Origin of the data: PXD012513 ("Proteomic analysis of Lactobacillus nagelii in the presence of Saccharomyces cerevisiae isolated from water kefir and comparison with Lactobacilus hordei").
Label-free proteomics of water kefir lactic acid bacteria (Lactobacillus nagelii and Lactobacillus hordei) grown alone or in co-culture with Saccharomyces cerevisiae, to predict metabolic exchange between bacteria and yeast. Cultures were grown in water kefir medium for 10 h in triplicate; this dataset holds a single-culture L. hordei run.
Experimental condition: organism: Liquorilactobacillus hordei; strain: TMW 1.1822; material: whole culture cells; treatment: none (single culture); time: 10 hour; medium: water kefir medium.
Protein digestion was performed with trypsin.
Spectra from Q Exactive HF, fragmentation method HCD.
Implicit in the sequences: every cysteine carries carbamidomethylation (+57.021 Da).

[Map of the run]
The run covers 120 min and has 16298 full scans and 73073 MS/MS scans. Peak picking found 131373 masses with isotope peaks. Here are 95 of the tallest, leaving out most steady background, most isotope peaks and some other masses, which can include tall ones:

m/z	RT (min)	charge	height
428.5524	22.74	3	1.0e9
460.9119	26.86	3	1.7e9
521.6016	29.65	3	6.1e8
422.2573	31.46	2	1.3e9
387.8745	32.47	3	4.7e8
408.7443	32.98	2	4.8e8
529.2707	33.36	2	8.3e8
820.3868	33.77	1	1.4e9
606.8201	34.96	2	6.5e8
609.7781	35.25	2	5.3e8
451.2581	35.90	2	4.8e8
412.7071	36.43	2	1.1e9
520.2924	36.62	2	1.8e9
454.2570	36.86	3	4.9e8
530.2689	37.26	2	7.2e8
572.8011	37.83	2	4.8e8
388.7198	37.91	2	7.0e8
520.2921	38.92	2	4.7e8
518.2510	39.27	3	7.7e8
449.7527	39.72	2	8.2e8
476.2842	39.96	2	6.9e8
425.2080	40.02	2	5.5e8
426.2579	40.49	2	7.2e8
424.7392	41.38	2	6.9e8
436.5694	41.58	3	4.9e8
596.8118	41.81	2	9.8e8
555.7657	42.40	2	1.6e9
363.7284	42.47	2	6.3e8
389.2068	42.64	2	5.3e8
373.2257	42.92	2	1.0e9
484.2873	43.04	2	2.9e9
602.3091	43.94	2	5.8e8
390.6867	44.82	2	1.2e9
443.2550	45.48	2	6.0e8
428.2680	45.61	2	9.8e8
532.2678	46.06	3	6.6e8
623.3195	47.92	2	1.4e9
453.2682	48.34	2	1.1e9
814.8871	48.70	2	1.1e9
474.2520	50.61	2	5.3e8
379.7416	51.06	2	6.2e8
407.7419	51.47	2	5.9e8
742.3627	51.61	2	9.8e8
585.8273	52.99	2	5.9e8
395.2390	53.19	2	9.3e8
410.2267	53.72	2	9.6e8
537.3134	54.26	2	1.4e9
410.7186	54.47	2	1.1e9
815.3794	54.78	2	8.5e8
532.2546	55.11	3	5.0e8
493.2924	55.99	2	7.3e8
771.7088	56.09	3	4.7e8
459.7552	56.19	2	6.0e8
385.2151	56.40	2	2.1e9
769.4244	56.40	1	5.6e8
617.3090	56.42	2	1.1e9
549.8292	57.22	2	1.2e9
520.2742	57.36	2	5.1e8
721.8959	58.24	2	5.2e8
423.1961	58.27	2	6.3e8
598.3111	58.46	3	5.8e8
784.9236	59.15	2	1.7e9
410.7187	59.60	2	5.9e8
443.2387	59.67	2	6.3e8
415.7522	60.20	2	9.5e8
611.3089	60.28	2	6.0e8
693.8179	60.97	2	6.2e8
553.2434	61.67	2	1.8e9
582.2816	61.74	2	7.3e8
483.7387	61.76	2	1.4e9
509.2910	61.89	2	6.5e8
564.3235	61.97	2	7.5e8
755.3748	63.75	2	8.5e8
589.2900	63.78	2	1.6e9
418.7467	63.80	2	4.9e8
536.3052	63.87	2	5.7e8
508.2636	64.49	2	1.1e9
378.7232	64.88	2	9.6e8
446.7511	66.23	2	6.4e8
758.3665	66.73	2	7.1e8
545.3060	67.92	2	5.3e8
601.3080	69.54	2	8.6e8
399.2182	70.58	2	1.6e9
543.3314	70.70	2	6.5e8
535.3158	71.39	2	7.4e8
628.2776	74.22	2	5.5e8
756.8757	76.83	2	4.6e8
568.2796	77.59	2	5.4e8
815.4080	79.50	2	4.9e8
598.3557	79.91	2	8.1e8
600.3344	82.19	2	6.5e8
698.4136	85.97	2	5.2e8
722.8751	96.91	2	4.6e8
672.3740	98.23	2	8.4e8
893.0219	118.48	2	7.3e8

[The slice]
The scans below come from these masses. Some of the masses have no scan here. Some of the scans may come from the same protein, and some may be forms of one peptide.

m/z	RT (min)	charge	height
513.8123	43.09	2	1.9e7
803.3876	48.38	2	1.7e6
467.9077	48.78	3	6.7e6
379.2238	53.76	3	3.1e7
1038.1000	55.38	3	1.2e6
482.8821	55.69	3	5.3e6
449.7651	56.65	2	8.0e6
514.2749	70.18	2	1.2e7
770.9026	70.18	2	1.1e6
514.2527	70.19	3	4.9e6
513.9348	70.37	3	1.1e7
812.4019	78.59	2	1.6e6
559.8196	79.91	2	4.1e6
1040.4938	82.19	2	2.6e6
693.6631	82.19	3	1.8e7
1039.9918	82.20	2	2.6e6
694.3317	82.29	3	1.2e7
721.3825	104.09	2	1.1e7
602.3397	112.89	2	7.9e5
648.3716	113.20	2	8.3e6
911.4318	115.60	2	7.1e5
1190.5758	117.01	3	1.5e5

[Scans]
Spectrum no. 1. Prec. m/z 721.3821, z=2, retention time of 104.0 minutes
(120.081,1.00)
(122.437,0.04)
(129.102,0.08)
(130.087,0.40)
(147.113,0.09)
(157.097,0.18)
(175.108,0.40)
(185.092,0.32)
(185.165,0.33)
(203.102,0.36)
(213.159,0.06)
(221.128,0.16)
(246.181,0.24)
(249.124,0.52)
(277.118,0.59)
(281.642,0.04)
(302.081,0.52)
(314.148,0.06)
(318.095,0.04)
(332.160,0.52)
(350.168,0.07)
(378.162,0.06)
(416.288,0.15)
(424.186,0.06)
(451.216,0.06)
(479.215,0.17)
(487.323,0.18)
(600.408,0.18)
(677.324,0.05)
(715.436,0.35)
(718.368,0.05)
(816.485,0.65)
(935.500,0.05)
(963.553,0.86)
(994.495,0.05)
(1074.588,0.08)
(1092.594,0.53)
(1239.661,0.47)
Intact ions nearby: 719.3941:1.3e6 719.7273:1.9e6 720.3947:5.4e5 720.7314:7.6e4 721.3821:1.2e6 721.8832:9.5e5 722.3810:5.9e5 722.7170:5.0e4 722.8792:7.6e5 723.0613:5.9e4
Assigned peaks: y1+ = 147.113, y2+ = 246.181, y4+ = 416.288, y5+ = 487.323, y6+ = 600.408, y7+ = 715.436, y8+ = 816.485, y9+ = 963.553, y10+ = 1092.594, y11+ = 1239.661, b2+ = 203.102, b3+ = 350.168, b4+ = 479.215, y1-H2O+ = 129.102, y1-NH3+ = 130.087, y10-H2O+ = 1074.588, b2-H2O+ = 185.092, b3-H2O+ = 332.160, a2+ = 175.108, a4+ = 451.216, int IV-CO = 185.165, int IV = 213.159, int TF-CO = 221.128, int TF = 249.124, int FE = 277.118, int FEF = 424.186, F immonium = 120.081
Best hit: TTFEFTDIAGIVK, 99%

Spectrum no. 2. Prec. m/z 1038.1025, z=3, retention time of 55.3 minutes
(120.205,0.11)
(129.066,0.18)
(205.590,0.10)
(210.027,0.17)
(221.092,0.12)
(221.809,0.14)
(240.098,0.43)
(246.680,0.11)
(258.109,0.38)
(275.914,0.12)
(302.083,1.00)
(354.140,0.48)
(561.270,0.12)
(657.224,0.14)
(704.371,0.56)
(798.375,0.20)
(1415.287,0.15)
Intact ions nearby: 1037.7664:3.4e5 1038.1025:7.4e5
Assigned peaks: none made
Best hit: no confident match

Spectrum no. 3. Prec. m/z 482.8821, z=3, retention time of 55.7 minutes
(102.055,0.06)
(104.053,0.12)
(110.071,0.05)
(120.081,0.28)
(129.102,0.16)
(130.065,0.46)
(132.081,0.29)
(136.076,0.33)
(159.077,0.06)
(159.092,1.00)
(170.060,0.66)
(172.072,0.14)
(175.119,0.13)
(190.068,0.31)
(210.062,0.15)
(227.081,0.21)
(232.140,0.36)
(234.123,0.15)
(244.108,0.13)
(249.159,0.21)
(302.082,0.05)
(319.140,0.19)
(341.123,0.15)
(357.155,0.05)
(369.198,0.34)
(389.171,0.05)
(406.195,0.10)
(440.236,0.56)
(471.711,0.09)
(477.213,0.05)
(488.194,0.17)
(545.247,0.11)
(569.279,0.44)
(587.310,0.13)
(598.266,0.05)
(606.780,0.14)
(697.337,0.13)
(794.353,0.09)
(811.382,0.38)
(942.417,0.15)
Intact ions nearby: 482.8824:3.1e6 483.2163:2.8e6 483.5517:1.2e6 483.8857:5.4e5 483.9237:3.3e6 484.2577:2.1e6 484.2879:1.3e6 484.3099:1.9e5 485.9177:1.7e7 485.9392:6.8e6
Assigned peaks: y1+ = 175.119, y2+ = 232.140, y3+ = 369.198, y4+ = 440.236, y5+ = 569.279, y6+ = 697.337, y7+ = 811.382, y7++ = 406.195, y8+ = 942.417, y8++ = 471.711, y9++ = 545.247, b2+ = 244.108, y7-NH3+ = 794.353, b3-NH3+ = 341.123, b4-NH3+ = 488.194, precursor-NH3+++ = 477.213, int GN = 172.072, int GNF = 319.140, E immonium = 102.055, M immonium = 104.053, H immonium = 110.071, F immonium = 120.081, W immonium = 159.092
Best hit: WGNFMNQEAHGR, 99%

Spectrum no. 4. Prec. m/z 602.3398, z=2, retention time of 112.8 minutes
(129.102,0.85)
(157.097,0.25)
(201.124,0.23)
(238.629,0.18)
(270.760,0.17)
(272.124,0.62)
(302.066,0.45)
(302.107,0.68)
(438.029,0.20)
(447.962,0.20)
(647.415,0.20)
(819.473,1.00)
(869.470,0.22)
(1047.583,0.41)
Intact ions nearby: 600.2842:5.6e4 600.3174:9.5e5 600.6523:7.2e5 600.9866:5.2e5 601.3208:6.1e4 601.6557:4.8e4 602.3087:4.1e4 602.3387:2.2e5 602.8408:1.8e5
Assigned peaks: y7+ = 819.473, y9+ = 1047.583, b2+ = 157.097, b3+ = 272.124, a2+ = 129.102
Best hit: GVDLGDFLVIR, 90%

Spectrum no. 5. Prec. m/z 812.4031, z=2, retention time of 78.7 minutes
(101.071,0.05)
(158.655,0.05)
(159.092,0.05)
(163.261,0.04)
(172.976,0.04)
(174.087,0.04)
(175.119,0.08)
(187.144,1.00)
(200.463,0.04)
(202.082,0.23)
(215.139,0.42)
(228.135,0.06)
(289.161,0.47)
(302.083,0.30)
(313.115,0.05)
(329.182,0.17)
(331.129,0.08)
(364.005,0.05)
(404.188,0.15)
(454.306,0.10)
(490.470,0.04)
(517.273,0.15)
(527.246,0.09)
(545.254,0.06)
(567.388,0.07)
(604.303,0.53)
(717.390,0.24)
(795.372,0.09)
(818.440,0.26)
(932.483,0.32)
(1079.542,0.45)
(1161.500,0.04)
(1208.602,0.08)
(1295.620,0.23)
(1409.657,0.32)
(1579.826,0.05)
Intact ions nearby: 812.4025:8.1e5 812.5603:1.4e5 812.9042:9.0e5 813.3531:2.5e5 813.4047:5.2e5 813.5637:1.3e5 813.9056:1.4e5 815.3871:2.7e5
Assigned peaks: y1+ = 175.119, y2+ = 289.161, y3+ = 404.188, y4+ = 517.273, y5+ = 604.303, y6+ = 717.390, y7+ = 818.440, y8+ = 932.483, y9+ = 1079.542, y10+ = 1208.602, y11+ = 1295.620, y12+ = 1409.657, b2+ = 215.139, b3+ = 329.182, b5+ = 545.254, b5-H2O+ = 527.246, a2+ = 187.144, int NS-CO = 174.087, int NS = 202.082, int IN = 228.135
Best hit: TINSEFNTLSLDNR, 99%

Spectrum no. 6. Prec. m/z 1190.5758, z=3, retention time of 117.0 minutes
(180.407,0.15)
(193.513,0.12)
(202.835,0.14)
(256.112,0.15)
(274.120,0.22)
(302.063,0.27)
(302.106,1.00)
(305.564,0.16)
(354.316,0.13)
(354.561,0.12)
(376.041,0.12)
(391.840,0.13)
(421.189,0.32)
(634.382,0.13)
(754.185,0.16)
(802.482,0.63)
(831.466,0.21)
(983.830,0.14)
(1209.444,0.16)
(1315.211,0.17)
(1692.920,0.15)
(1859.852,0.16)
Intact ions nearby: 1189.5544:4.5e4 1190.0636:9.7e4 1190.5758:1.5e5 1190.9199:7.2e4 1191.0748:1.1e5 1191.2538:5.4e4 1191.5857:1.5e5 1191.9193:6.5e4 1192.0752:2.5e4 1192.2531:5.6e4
Assigned peaks: none made
Best hit: unknown

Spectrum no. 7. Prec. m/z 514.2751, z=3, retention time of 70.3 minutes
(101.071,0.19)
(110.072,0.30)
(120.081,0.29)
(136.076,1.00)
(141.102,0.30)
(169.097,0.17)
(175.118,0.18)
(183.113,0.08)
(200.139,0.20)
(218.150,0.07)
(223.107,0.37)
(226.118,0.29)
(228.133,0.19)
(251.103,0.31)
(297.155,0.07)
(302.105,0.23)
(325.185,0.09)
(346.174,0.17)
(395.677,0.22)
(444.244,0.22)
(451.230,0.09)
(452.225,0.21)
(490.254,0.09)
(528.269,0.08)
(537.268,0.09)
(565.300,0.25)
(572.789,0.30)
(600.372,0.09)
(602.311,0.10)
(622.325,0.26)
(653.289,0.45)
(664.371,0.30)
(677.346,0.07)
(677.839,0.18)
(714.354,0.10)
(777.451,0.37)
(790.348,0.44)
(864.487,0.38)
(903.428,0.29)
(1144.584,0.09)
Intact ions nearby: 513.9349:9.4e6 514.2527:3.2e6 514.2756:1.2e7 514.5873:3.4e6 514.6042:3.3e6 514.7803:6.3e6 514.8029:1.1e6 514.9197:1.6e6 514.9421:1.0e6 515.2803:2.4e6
Assigned peaks: y1+ = 175.118, y3+ = 451.230, y3++ = 226.118, y5+ = 653.289, y6+ = 790.348, y6++ = 395.677, y7+ = 903.428, y7++ = 452.225, y9++ = 537.268, y10+ = 1144.584, y10++ = 572.789, y11++ = 622.325, y13+++ = 490.254, b2+ = 169.097, b3+ = 297.155, y9-H2O++ = 528.269, y12-H2O++ = 677.346, y12-NH3++ = 677.839, a2+ = 141.102, int QV-CO = 200.139, int QV = 228.133, int PQV = 325.185, Q immonium = 101.071, H immonium = 110.072, F immonium = 120.081
Best hit: APQVAGIIHSDFER with an M+1 precursor, 90%

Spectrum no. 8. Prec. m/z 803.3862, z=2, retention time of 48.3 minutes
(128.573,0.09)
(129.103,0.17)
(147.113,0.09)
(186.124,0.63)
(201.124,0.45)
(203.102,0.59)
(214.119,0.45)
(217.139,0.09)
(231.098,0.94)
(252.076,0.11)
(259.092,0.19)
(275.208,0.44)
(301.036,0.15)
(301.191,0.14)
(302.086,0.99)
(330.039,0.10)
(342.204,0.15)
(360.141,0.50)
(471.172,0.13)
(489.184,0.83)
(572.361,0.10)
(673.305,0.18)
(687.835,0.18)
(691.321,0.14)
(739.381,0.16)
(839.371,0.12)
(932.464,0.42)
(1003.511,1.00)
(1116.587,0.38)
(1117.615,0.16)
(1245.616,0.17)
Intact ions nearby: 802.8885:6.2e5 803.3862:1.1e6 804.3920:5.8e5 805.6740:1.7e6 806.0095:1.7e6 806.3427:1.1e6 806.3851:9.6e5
Assigned peaks: y1+ = 147.113, y2+ = 275.208, y6+ = 691.321, y8+ = 932.464, y9+ = 1003.511, y10+ = 1116.587, y11+ = 1245.616, y12++ = 687.835, b2+ = 231.098, b3+ = 360.141, b4+ = 489.184, b6+ = 673.305, y1-H2O+ = 129.103, b4-H2O+ = 471.172, a2+ = 203.102, int EE = 259.092
Best hit: TEEEIAQLDDADKK with an M+1 precursor, 99%

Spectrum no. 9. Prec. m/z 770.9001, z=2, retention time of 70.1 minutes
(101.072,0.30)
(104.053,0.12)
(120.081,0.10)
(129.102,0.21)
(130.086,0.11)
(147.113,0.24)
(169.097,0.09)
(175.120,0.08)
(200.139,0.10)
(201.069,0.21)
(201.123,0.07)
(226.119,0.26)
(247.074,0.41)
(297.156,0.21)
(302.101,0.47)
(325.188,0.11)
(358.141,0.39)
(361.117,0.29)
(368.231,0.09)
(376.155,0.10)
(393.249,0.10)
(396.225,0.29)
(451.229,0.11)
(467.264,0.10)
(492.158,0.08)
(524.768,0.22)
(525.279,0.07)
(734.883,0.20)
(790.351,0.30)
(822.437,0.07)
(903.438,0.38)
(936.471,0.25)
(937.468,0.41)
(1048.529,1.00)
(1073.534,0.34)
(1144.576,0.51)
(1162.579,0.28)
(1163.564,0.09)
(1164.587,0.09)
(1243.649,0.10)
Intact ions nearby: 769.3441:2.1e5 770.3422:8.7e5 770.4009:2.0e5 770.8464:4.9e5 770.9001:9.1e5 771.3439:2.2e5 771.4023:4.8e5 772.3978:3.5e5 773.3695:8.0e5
Assigned peaks: y1+ = 175.120, y3+ = 451.229, y6+ = 790.351, y7+ = 903.438, y9+ = 1073.534, y10+ = 1144.576, y11+ = 1243.649, y13++ = 734.883, b2+ = 169.097, b3+ = 297.156, b4+ = 396.225, b5+ = 467.264, a4+ = 368.231, int PQV = 325.188, Q immonium = 101.072, F immonium = 120.081
Best hit: APQVAGIIHSDFER with an M+1 precursor, 99%

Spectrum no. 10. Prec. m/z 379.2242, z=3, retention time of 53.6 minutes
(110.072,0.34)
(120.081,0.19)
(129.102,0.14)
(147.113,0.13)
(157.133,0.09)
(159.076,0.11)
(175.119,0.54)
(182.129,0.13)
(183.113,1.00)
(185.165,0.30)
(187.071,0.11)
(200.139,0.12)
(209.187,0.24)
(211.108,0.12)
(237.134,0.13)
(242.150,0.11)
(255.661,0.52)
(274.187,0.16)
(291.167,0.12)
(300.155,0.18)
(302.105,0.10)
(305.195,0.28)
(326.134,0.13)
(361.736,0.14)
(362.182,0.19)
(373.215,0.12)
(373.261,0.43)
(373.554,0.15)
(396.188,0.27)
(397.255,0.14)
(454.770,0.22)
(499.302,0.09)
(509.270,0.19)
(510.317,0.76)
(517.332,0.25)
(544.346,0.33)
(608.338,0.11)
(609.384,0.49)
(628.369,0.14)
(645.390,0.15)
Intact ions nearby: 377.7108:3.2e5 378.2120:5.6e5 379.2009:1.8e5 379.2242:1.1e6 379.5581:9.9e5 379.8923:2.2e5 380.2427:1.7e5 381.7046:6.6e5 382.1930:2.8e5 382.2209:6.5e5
Assigned peaks: y1+ = 175.119, y2+ = 274.187, y3+ = 373.261, y4+ = 510.317, y4++ = 255.661, y5+ = 609.384, y5++ = 305.195, y6++ = 361.736, y7++ = 397.255, y8++ = 454.770, b2-NH3+ = 211.108, b3-NH3+ = 326.134, b4-H2O+ = 396.188, b5-H2O+ = 509.270, b6-H2O+ = 608.338, a2+ = 200.139, precursor-NH3+++ = 373.554, int DA-CO = 159.076, int DA = 187.071, int VH = 237.134, int DAI = 300.155, H immonium = 110.072
Best hit: QVDAIVHVVR, 99%

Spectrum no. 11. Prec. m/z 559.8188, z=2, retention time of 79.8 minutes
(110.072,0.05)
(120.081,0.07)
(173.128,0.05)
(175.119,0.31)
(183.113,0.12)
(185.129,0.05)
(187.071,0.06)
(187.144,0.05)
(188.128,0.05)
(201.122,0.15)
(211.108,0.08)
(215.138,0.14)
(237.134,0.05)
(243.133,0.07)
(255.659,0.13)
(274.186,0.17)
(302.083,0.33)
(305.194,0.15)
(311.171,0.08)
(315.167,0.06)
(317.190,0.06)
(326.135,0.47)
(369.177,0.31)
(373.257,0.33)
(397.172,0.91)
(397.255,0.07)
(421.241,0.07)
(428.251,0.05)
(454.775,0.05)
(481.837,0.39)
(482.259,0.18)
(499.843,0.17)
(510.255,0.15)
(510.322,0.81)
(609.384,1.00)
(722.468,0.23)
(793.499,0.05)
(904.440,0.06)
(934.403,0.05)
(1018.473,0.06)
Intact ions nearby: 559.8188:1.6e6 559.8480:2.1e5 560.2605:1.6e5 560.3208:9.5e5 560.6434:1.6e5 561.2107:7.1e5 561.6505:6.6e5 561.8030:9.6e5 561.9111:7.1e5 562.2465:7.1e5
Against scan 10, the neutral mass is about 17.03 Da lighter. Recurring here: that scan's y1+, y2+, y3+, y4+, y5+, y5++, y7++ and y8++.
Assigned peaks: y1+ = 175.119, y2+ = 274.186, y3+ = 373.257, y4+ = 510.322, y5+ = 609.384, y5++ = 305.194, y6+ = 722.468, y7+ = 793.499, y7++ = 397.255, y8++ = 454.775, b2+ = 211.108, b3+ = 326.135, b4+ = 397.172, b5+ = 510.255, a2+ = 183.113, a4+ = 369.177, a5+ = 482.259, int AI = 185.129, int DA = 187.071, int VH = 237.134, H immonium = 110.072
Best hit: [Gln->pyro-Glu]-QVDAIVHVVR, 99%

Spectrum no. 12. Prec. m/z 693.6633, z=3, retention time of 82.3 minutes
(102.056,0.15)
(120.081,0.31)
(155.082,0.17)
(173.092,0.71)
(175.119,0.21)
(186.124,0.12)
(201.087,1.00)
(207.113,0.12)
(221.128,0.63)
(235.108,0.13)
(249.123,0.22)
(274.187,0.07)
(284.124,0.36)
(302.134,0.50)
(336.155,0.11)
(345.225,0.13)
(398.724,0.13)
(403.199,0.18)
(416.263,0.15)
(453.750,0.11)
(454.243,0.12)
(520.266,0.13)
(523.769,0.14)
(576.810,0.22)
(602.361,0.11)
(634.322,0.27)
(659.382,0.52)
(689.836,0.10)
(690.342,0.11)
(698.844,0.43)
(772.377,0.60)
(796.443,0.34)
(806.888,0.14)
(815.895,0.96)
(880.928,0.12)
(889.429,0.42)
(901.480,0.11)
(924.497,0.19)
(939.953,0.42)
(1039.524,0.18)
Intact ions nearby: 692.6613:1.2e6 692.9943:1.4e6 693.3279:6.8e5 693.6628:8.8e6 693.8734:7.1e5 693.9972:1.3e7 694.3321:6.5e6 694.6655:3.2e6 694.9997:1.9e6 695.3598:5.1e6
Assigned peaks: y1+ = 175.119, y2+ = 274.187, y3+ = 345.225, y4+ = 416.263, y6+ = 602.361, y7+ = 659.382, y8+ = 796.443, y8++ = 398.724, y9+ = 924.497, y10+ = 1039.524, y10++ = 520.266, y11++ = 576.810, y12++ = 634.322, y13++ = 698.844, y14++ = 772.377, y15++ = 815.895, y16++ = 889.429, y17++ = 939.953, b2+ = 201.087, b3+ = 302.134, y9-H2O++ = 453.750, y9-NH3++ = 454.243, y13-H2O++ = 689.836, y15-H2O++ = 806.888, b3-H2O+ = 284.124, a2+ = 173.092, int FS-CO = 207.113, int TF-CO = 221.128, int FS = 235.108, int TF = 249.123, int TFS = 336.155, E immonium = 102.056, F immonium = 120.081, y13-H2O++ M+1 = 690.342
Best hit: AETFSFEDLDQHGSVAAVR, 99%

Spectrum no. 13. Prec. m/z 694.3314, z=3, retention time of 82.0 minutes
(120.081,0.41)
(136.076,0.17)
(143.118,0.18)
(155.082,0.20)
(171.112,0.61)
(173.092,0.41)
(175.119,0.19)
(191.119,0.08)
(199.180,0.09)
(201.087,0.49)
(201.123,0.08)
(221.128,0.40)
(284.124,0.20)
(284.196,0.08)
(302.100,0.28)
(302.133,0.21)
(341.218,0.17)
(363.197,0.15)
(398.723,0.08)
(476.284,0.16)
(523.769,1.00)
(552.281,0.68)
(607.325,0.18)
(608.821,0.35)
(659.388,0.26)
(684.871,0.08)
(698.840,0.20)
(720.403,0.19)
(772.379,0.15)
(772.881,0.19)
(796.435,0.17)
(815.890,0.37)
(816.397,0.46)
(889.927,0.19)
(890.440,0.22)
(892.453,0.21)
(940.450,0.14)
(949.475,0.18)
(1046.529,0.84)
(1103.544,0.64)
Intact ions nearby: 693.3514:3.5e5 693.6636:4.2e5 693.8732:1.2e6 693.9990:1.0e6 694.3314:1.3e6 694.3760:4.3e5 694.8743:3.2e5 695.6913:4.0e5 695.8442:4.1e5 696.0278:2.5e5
Assigned peaks: y1+ = 175.119, y7+ = 659.388, y8+ = 796.435, y8++ = 398.723, y13++ = 698.840, y14++ = 772.379, y15++ = 815.890, b2+ = 201.087, b3+ = 302.133, b3-H2O+ = 284.124, a2+ = 173.092, int VAAV = 341.218, F immonium = 120.081, y14++ M+1 = 772.881, y15++ M+1 = 816.397
Best hit: AETFSFEDLDQHGSVAAVR with an M+2 precursor, 90%

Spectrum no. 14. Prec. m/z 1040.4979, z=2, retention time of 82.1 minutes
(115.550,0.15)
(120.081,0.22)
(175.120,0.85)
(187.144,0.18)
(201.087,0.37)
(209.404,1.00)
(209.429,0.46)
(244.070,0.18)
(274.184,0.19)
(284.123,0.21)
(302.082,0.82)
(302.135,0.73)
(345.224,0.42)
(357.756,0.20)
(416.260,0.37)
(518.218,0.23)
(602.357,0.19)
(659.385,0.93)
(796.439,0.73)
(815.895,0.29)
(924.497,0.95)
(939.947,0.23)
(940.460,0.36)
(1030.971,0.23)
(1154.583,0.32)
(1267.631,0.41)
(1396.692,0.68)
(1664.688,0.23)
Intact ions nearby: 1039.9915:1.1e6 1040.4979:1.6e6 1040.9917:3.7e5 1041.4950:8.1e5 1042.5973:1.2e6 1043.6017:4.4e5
Assigned peaks: y1+ = 175.120, y2+ = 274.184, y3+ = 345.224, y4+ = 416.260, y6+ = 602.357, y7+ = 659.385, y8+ = 796.439, y9+ = 924.497, y12+ = 1267.631, y13+ = 1396.692, y15++ = 815.895, y17++ = 939.947, b2+ = 201.087, b3+ = 302.135, b3-H2O+ = 284.123, b5-H2O+ = 518.218, precursor-H2O++ = 1030.971, F immonium = 120.081
Best hit: AETFSFEDLDQHGSVAAVR with an M+1 precursor, 99%

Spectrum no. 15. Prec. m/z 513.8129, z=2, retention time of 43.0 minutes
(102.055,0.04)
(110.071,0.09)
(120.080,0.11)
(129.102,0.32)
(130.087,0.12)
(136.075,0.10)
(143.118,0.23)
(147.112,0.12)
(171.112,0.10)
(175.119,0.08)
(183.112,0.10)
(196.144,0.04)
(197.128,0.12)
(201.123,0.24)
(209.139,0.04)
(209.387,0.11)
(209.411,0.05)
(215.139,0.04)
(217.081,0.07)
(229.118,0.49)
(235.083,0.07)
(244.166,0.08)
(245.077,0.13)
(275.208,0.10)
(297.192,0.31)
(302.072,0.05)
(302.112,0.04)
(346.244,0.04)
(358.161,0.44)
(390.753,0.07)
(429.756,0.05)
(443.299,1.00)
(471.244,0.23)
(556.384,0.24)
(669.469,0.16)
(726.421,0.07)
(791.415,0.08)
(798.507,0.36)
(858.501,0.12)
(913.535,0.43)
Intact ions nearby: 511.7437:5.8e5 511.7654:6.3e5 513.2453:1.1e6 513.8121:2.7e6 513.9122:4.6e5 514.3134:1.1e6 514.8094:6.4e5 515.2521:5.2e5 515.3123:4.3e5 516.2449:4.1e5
Assigned peaks: y1+ = 147.112, y2+ = 275.208, y3+ = 346.244, y4+ = 443.299, y5+ = 556.384, y6+ = 669.469, y7+ = 798.507, y8+ = 913.535, b2+ = 229.118, b3+ = 358.161, b4+ = 471.244, y1-H2O+ = 129.102, y1-NH3+ = 130.087, y7-H2O++ = 390.753, a2+ = 201.123, int DE-CO = 217.081, int DE = 245.077, int PAK = 297.192, E immonium = 102.055
Best hit: IDELIPAKK, 99%

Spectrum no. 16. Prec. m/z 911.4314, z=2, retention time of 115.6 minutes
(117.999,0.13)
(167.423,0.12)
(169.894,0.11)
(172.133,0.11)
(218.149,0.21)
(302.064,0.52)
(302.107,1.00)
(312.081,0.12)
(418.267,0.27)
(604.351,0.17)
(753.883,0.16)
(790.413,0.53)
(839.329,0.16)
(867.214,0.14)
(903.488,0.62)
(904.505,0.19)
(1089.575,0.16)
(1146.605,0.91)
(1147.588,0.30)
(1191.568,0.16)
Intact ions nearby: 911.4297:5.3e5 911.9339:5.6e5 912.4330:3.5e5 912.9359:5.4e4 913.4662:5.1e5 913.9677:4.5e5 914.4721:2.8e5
Assigned peaks: y2+ = 218.149, y4+ = 418.267, y5+ = 604.351, y7+ = 790.413, y8+ = 903.488, y9+ = 1089.575, y10+ = 1146.605
Best hit: DANNNFGWIADWSLAK, 90%

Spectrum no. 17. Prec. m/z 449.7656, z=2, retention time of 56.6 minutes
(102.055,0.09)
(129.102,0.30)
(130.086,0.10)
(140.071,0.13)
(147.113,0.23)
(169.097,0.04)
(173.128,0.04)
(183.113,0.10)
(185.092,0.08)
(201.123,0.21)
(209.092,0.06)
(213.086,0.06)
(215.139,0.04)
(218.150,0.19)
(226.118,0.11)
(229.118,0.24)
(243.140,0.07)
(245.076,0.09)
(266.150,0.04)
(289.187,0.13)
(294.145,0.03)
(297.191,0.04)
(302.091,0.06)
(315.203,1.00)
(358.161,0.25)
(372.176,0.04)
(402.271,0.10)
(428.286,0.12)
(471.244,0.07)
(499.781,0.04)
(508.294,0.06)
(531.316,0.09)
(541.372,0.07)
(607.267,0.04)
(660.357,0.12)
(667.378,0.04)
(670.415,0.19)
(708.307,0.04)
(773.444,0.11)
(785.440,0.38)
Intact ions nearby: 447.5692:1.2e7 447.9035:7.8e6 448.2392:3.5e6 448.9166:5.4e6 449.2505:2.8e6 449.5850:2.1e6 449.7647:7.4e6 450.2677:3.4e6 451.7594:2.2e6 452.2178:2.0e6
Relative to scan 15, this peptide measures about 128.09 Da lighter. Shared peaks include that scan's b2+, b3+, b4+ and y1+. Moved by the same mass: scan 15's y3+ to 218.150 (y2+ here), y4+ to 315.203 (y3+ here), y5+ to 428.286 (y4+ here), y6+ to 541.372 (y5+ here), y7+ to 670.415 (y6+ here).
Assigned peaks: y1+ = 147.113, y2+ = 218.150, y3+ = 315.203, y4+ = 428.286, y5+ = 541.372, y6+ = 670.415, y7+ = 785.440, b2+ = 229.118, b3+ = 358.161, b4+ = 471.244, y1-H2O+ = 129.102, y1-NH3+ = 130.086, y3-H2O+ = 297.191, a2+ = 201.123, int PA = 169.097, int DE = 245.076, E immonium = 102.055
Best hit: IDELIPAK, 99%

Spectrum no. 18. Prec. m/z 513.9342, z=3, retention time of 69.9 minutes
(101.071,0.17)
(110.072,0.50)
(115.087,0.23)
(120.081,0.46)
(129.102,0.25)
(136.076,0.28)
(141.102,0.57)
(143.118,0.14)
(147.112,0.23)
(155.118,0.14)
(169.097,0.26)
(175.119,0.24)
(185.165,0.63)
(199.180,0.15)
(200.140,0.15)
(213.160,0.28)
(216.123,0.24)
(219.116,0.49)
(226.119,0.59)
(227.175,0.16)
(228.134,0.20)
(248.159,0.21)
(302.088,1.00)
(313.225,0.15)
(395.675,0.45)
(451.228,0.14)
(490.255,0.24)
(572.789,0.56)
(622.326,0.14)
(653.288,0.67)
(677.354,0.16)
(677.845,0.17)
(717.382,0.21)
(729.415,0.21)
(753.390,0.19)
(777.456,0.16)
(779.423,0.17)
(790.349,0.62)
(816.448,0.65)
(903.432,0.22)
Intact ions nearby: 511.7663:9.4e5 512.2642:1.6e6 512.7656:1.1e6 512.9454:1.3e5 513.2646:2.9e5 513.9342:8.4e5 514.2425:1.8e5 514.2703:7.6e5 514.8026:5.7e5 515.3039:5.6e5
Assigned peaks: y1+ = 175.119, y3+ = 451.228, y3++ = 226.119, y5+ = 653.288, y6+ = 790.349, y6++ = 395.675, y7+ = 903.432, y10++ = 572.789, y11++ = 622.326, y13+++ = 490.255, b2+ = 169.097, y12-H2O++ = 677.354, y12-NH3++ = 677.845, a2+ = 141.102, int II-CO = 199.180, int QV-CO = 200.140, int II = 227.175, int QV = 228.134, Q immonium = 101.071, H immonium = 110.072, F immonium = 120.081
Best hit: APQVAGIIHSDFER, 99%

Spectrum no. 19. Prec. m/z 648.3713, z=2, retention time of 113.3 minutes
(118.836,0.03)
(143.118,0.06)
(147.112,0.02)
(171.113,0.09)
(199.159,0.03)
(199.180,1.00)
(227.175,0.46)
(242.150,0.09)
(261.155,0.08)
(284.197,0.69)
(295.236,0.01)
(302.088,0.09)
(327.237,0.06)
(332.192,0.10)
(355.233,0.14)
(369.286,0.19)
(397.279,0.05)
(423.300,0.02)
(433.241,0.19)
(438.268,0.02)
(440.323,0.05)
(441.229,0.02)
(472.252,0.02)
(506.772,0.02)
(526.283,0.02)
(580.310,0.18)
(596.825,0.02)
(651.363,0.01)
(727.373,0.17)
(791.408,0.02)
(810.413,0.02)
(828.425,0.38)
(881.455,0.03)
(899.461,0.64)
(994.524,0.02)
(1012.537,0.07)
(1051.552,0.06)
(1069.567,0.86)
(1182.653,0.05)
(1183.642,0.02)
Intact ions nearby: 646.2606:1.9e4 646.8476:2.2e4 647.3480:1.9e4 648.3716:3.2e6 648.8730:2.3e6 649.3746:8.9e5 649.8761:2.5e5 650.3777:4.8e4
Assigned peaks: y1+ = 147.112, y3+ = 261.155, y4+ = 332.192, y5+ = 433.241, y6+ = 580.310, y7+ = 727.373, y8+ = 828.425, y9+ = 899.461, y10+ = 1012.537, y10++ = 506.772, y11+ = 1069.567, y12+ = 1182.653, b2+ = 227.175, b3+ = 284.197, b4+ = 397.279, y8-H2O+ = 810.413, y9-H2O+ = 881.455, y9-H2O++ = 441.229, y10-H2O+ = 994.524, y11-H2O+ = 1051.552, y11-H2O++ = 526.283, a2+ = 199.180, a4+ = 369.286, int LG-CO = 143.118, int LG = 171.113, int GLA = 242.150, int LGLA = 355.233
Best hit: LLGLATFFTAGGK, 99%

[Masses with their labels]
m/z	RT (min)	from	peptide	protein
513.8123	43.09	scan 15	IDELIPAKK	ychF
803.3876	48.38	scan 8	TEEEIAQLDDADKK with an M+1 precursor	ychF
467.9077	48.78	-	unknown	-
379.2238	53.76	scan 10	QVDAIVHVVR	ychF
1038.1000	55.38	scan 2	unknown	-
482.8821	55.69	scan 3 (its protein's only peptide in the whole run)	WGNFMNQEAHGR	lgt (rests on one peptide)
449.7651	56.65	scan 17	IDELIPAK	ychF
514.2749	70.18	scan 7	APQVAGIIHSDFER with an M+1 precursor	ychF
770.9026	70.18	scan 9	APQVAGIIHSDFER with an M+1 precursor	ychF
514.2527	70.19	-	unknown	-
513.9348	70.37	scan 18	APQVAGIIHSDFER	ychF
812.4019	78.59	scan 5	TINSEFNTLSLDNR	N-acetylmuramoyl-L-alanine amidase (A0A3Q8C9Q1)
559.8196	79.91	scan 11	[Gln->pyro-Glu]-QVDAIVHVVR	ychF
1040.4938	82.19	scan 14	AETFSFEDLDQHGSVAAVR with an M+1 precursor	ychF
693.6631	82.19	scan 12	AETFSFEDLDQHGSVAAVR	ychF
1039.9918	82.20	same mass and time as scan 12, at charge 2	AETFSFEDLDQHGSVAAVR	ychF
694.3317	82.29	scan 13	AETFSFEDLDQHGSVAAVR with an M+2 precursor	ychF
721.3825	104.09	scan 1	TTFEFTDIAGIVK	ychF
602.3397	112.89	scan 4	GVDLGDFLVIR	N-acetylmuramoyl-L-alanine amidase (A0A3Q8C9Q1)
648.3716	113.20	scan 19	LLGLATFFTAGGK	ychF
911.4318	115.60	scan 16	DANNNFGWIADWSLAK	N-acetylmuramoyl-L-alanine amidase (A0A3Q8C9Q1)
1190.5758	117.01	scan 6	unknown	-

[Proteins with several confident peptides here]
- Scans 1, 7, 8, 9, 10, 11, 12, 13, 14, 15, 17, 18 and 19: 8 peptides of Ribosome-binding ATPase YchF (ychF, A0A3S6QR78, Liquorilactobacillus hordei). These scans cover residues 54-62, 66-78, 96-105, 243-256, 279-291, 304-317 and 322-340 of its 366 residues.
- Scans 4, 5 and 16: 3 peptides of N-acetylmuramoyl-L-alanine amidase (BSQ49_06585, A0A3Q8C9Q1, Liquorilactobacillus hordei). These scans cover residues 83-98 and 215-239 of its 285 residues.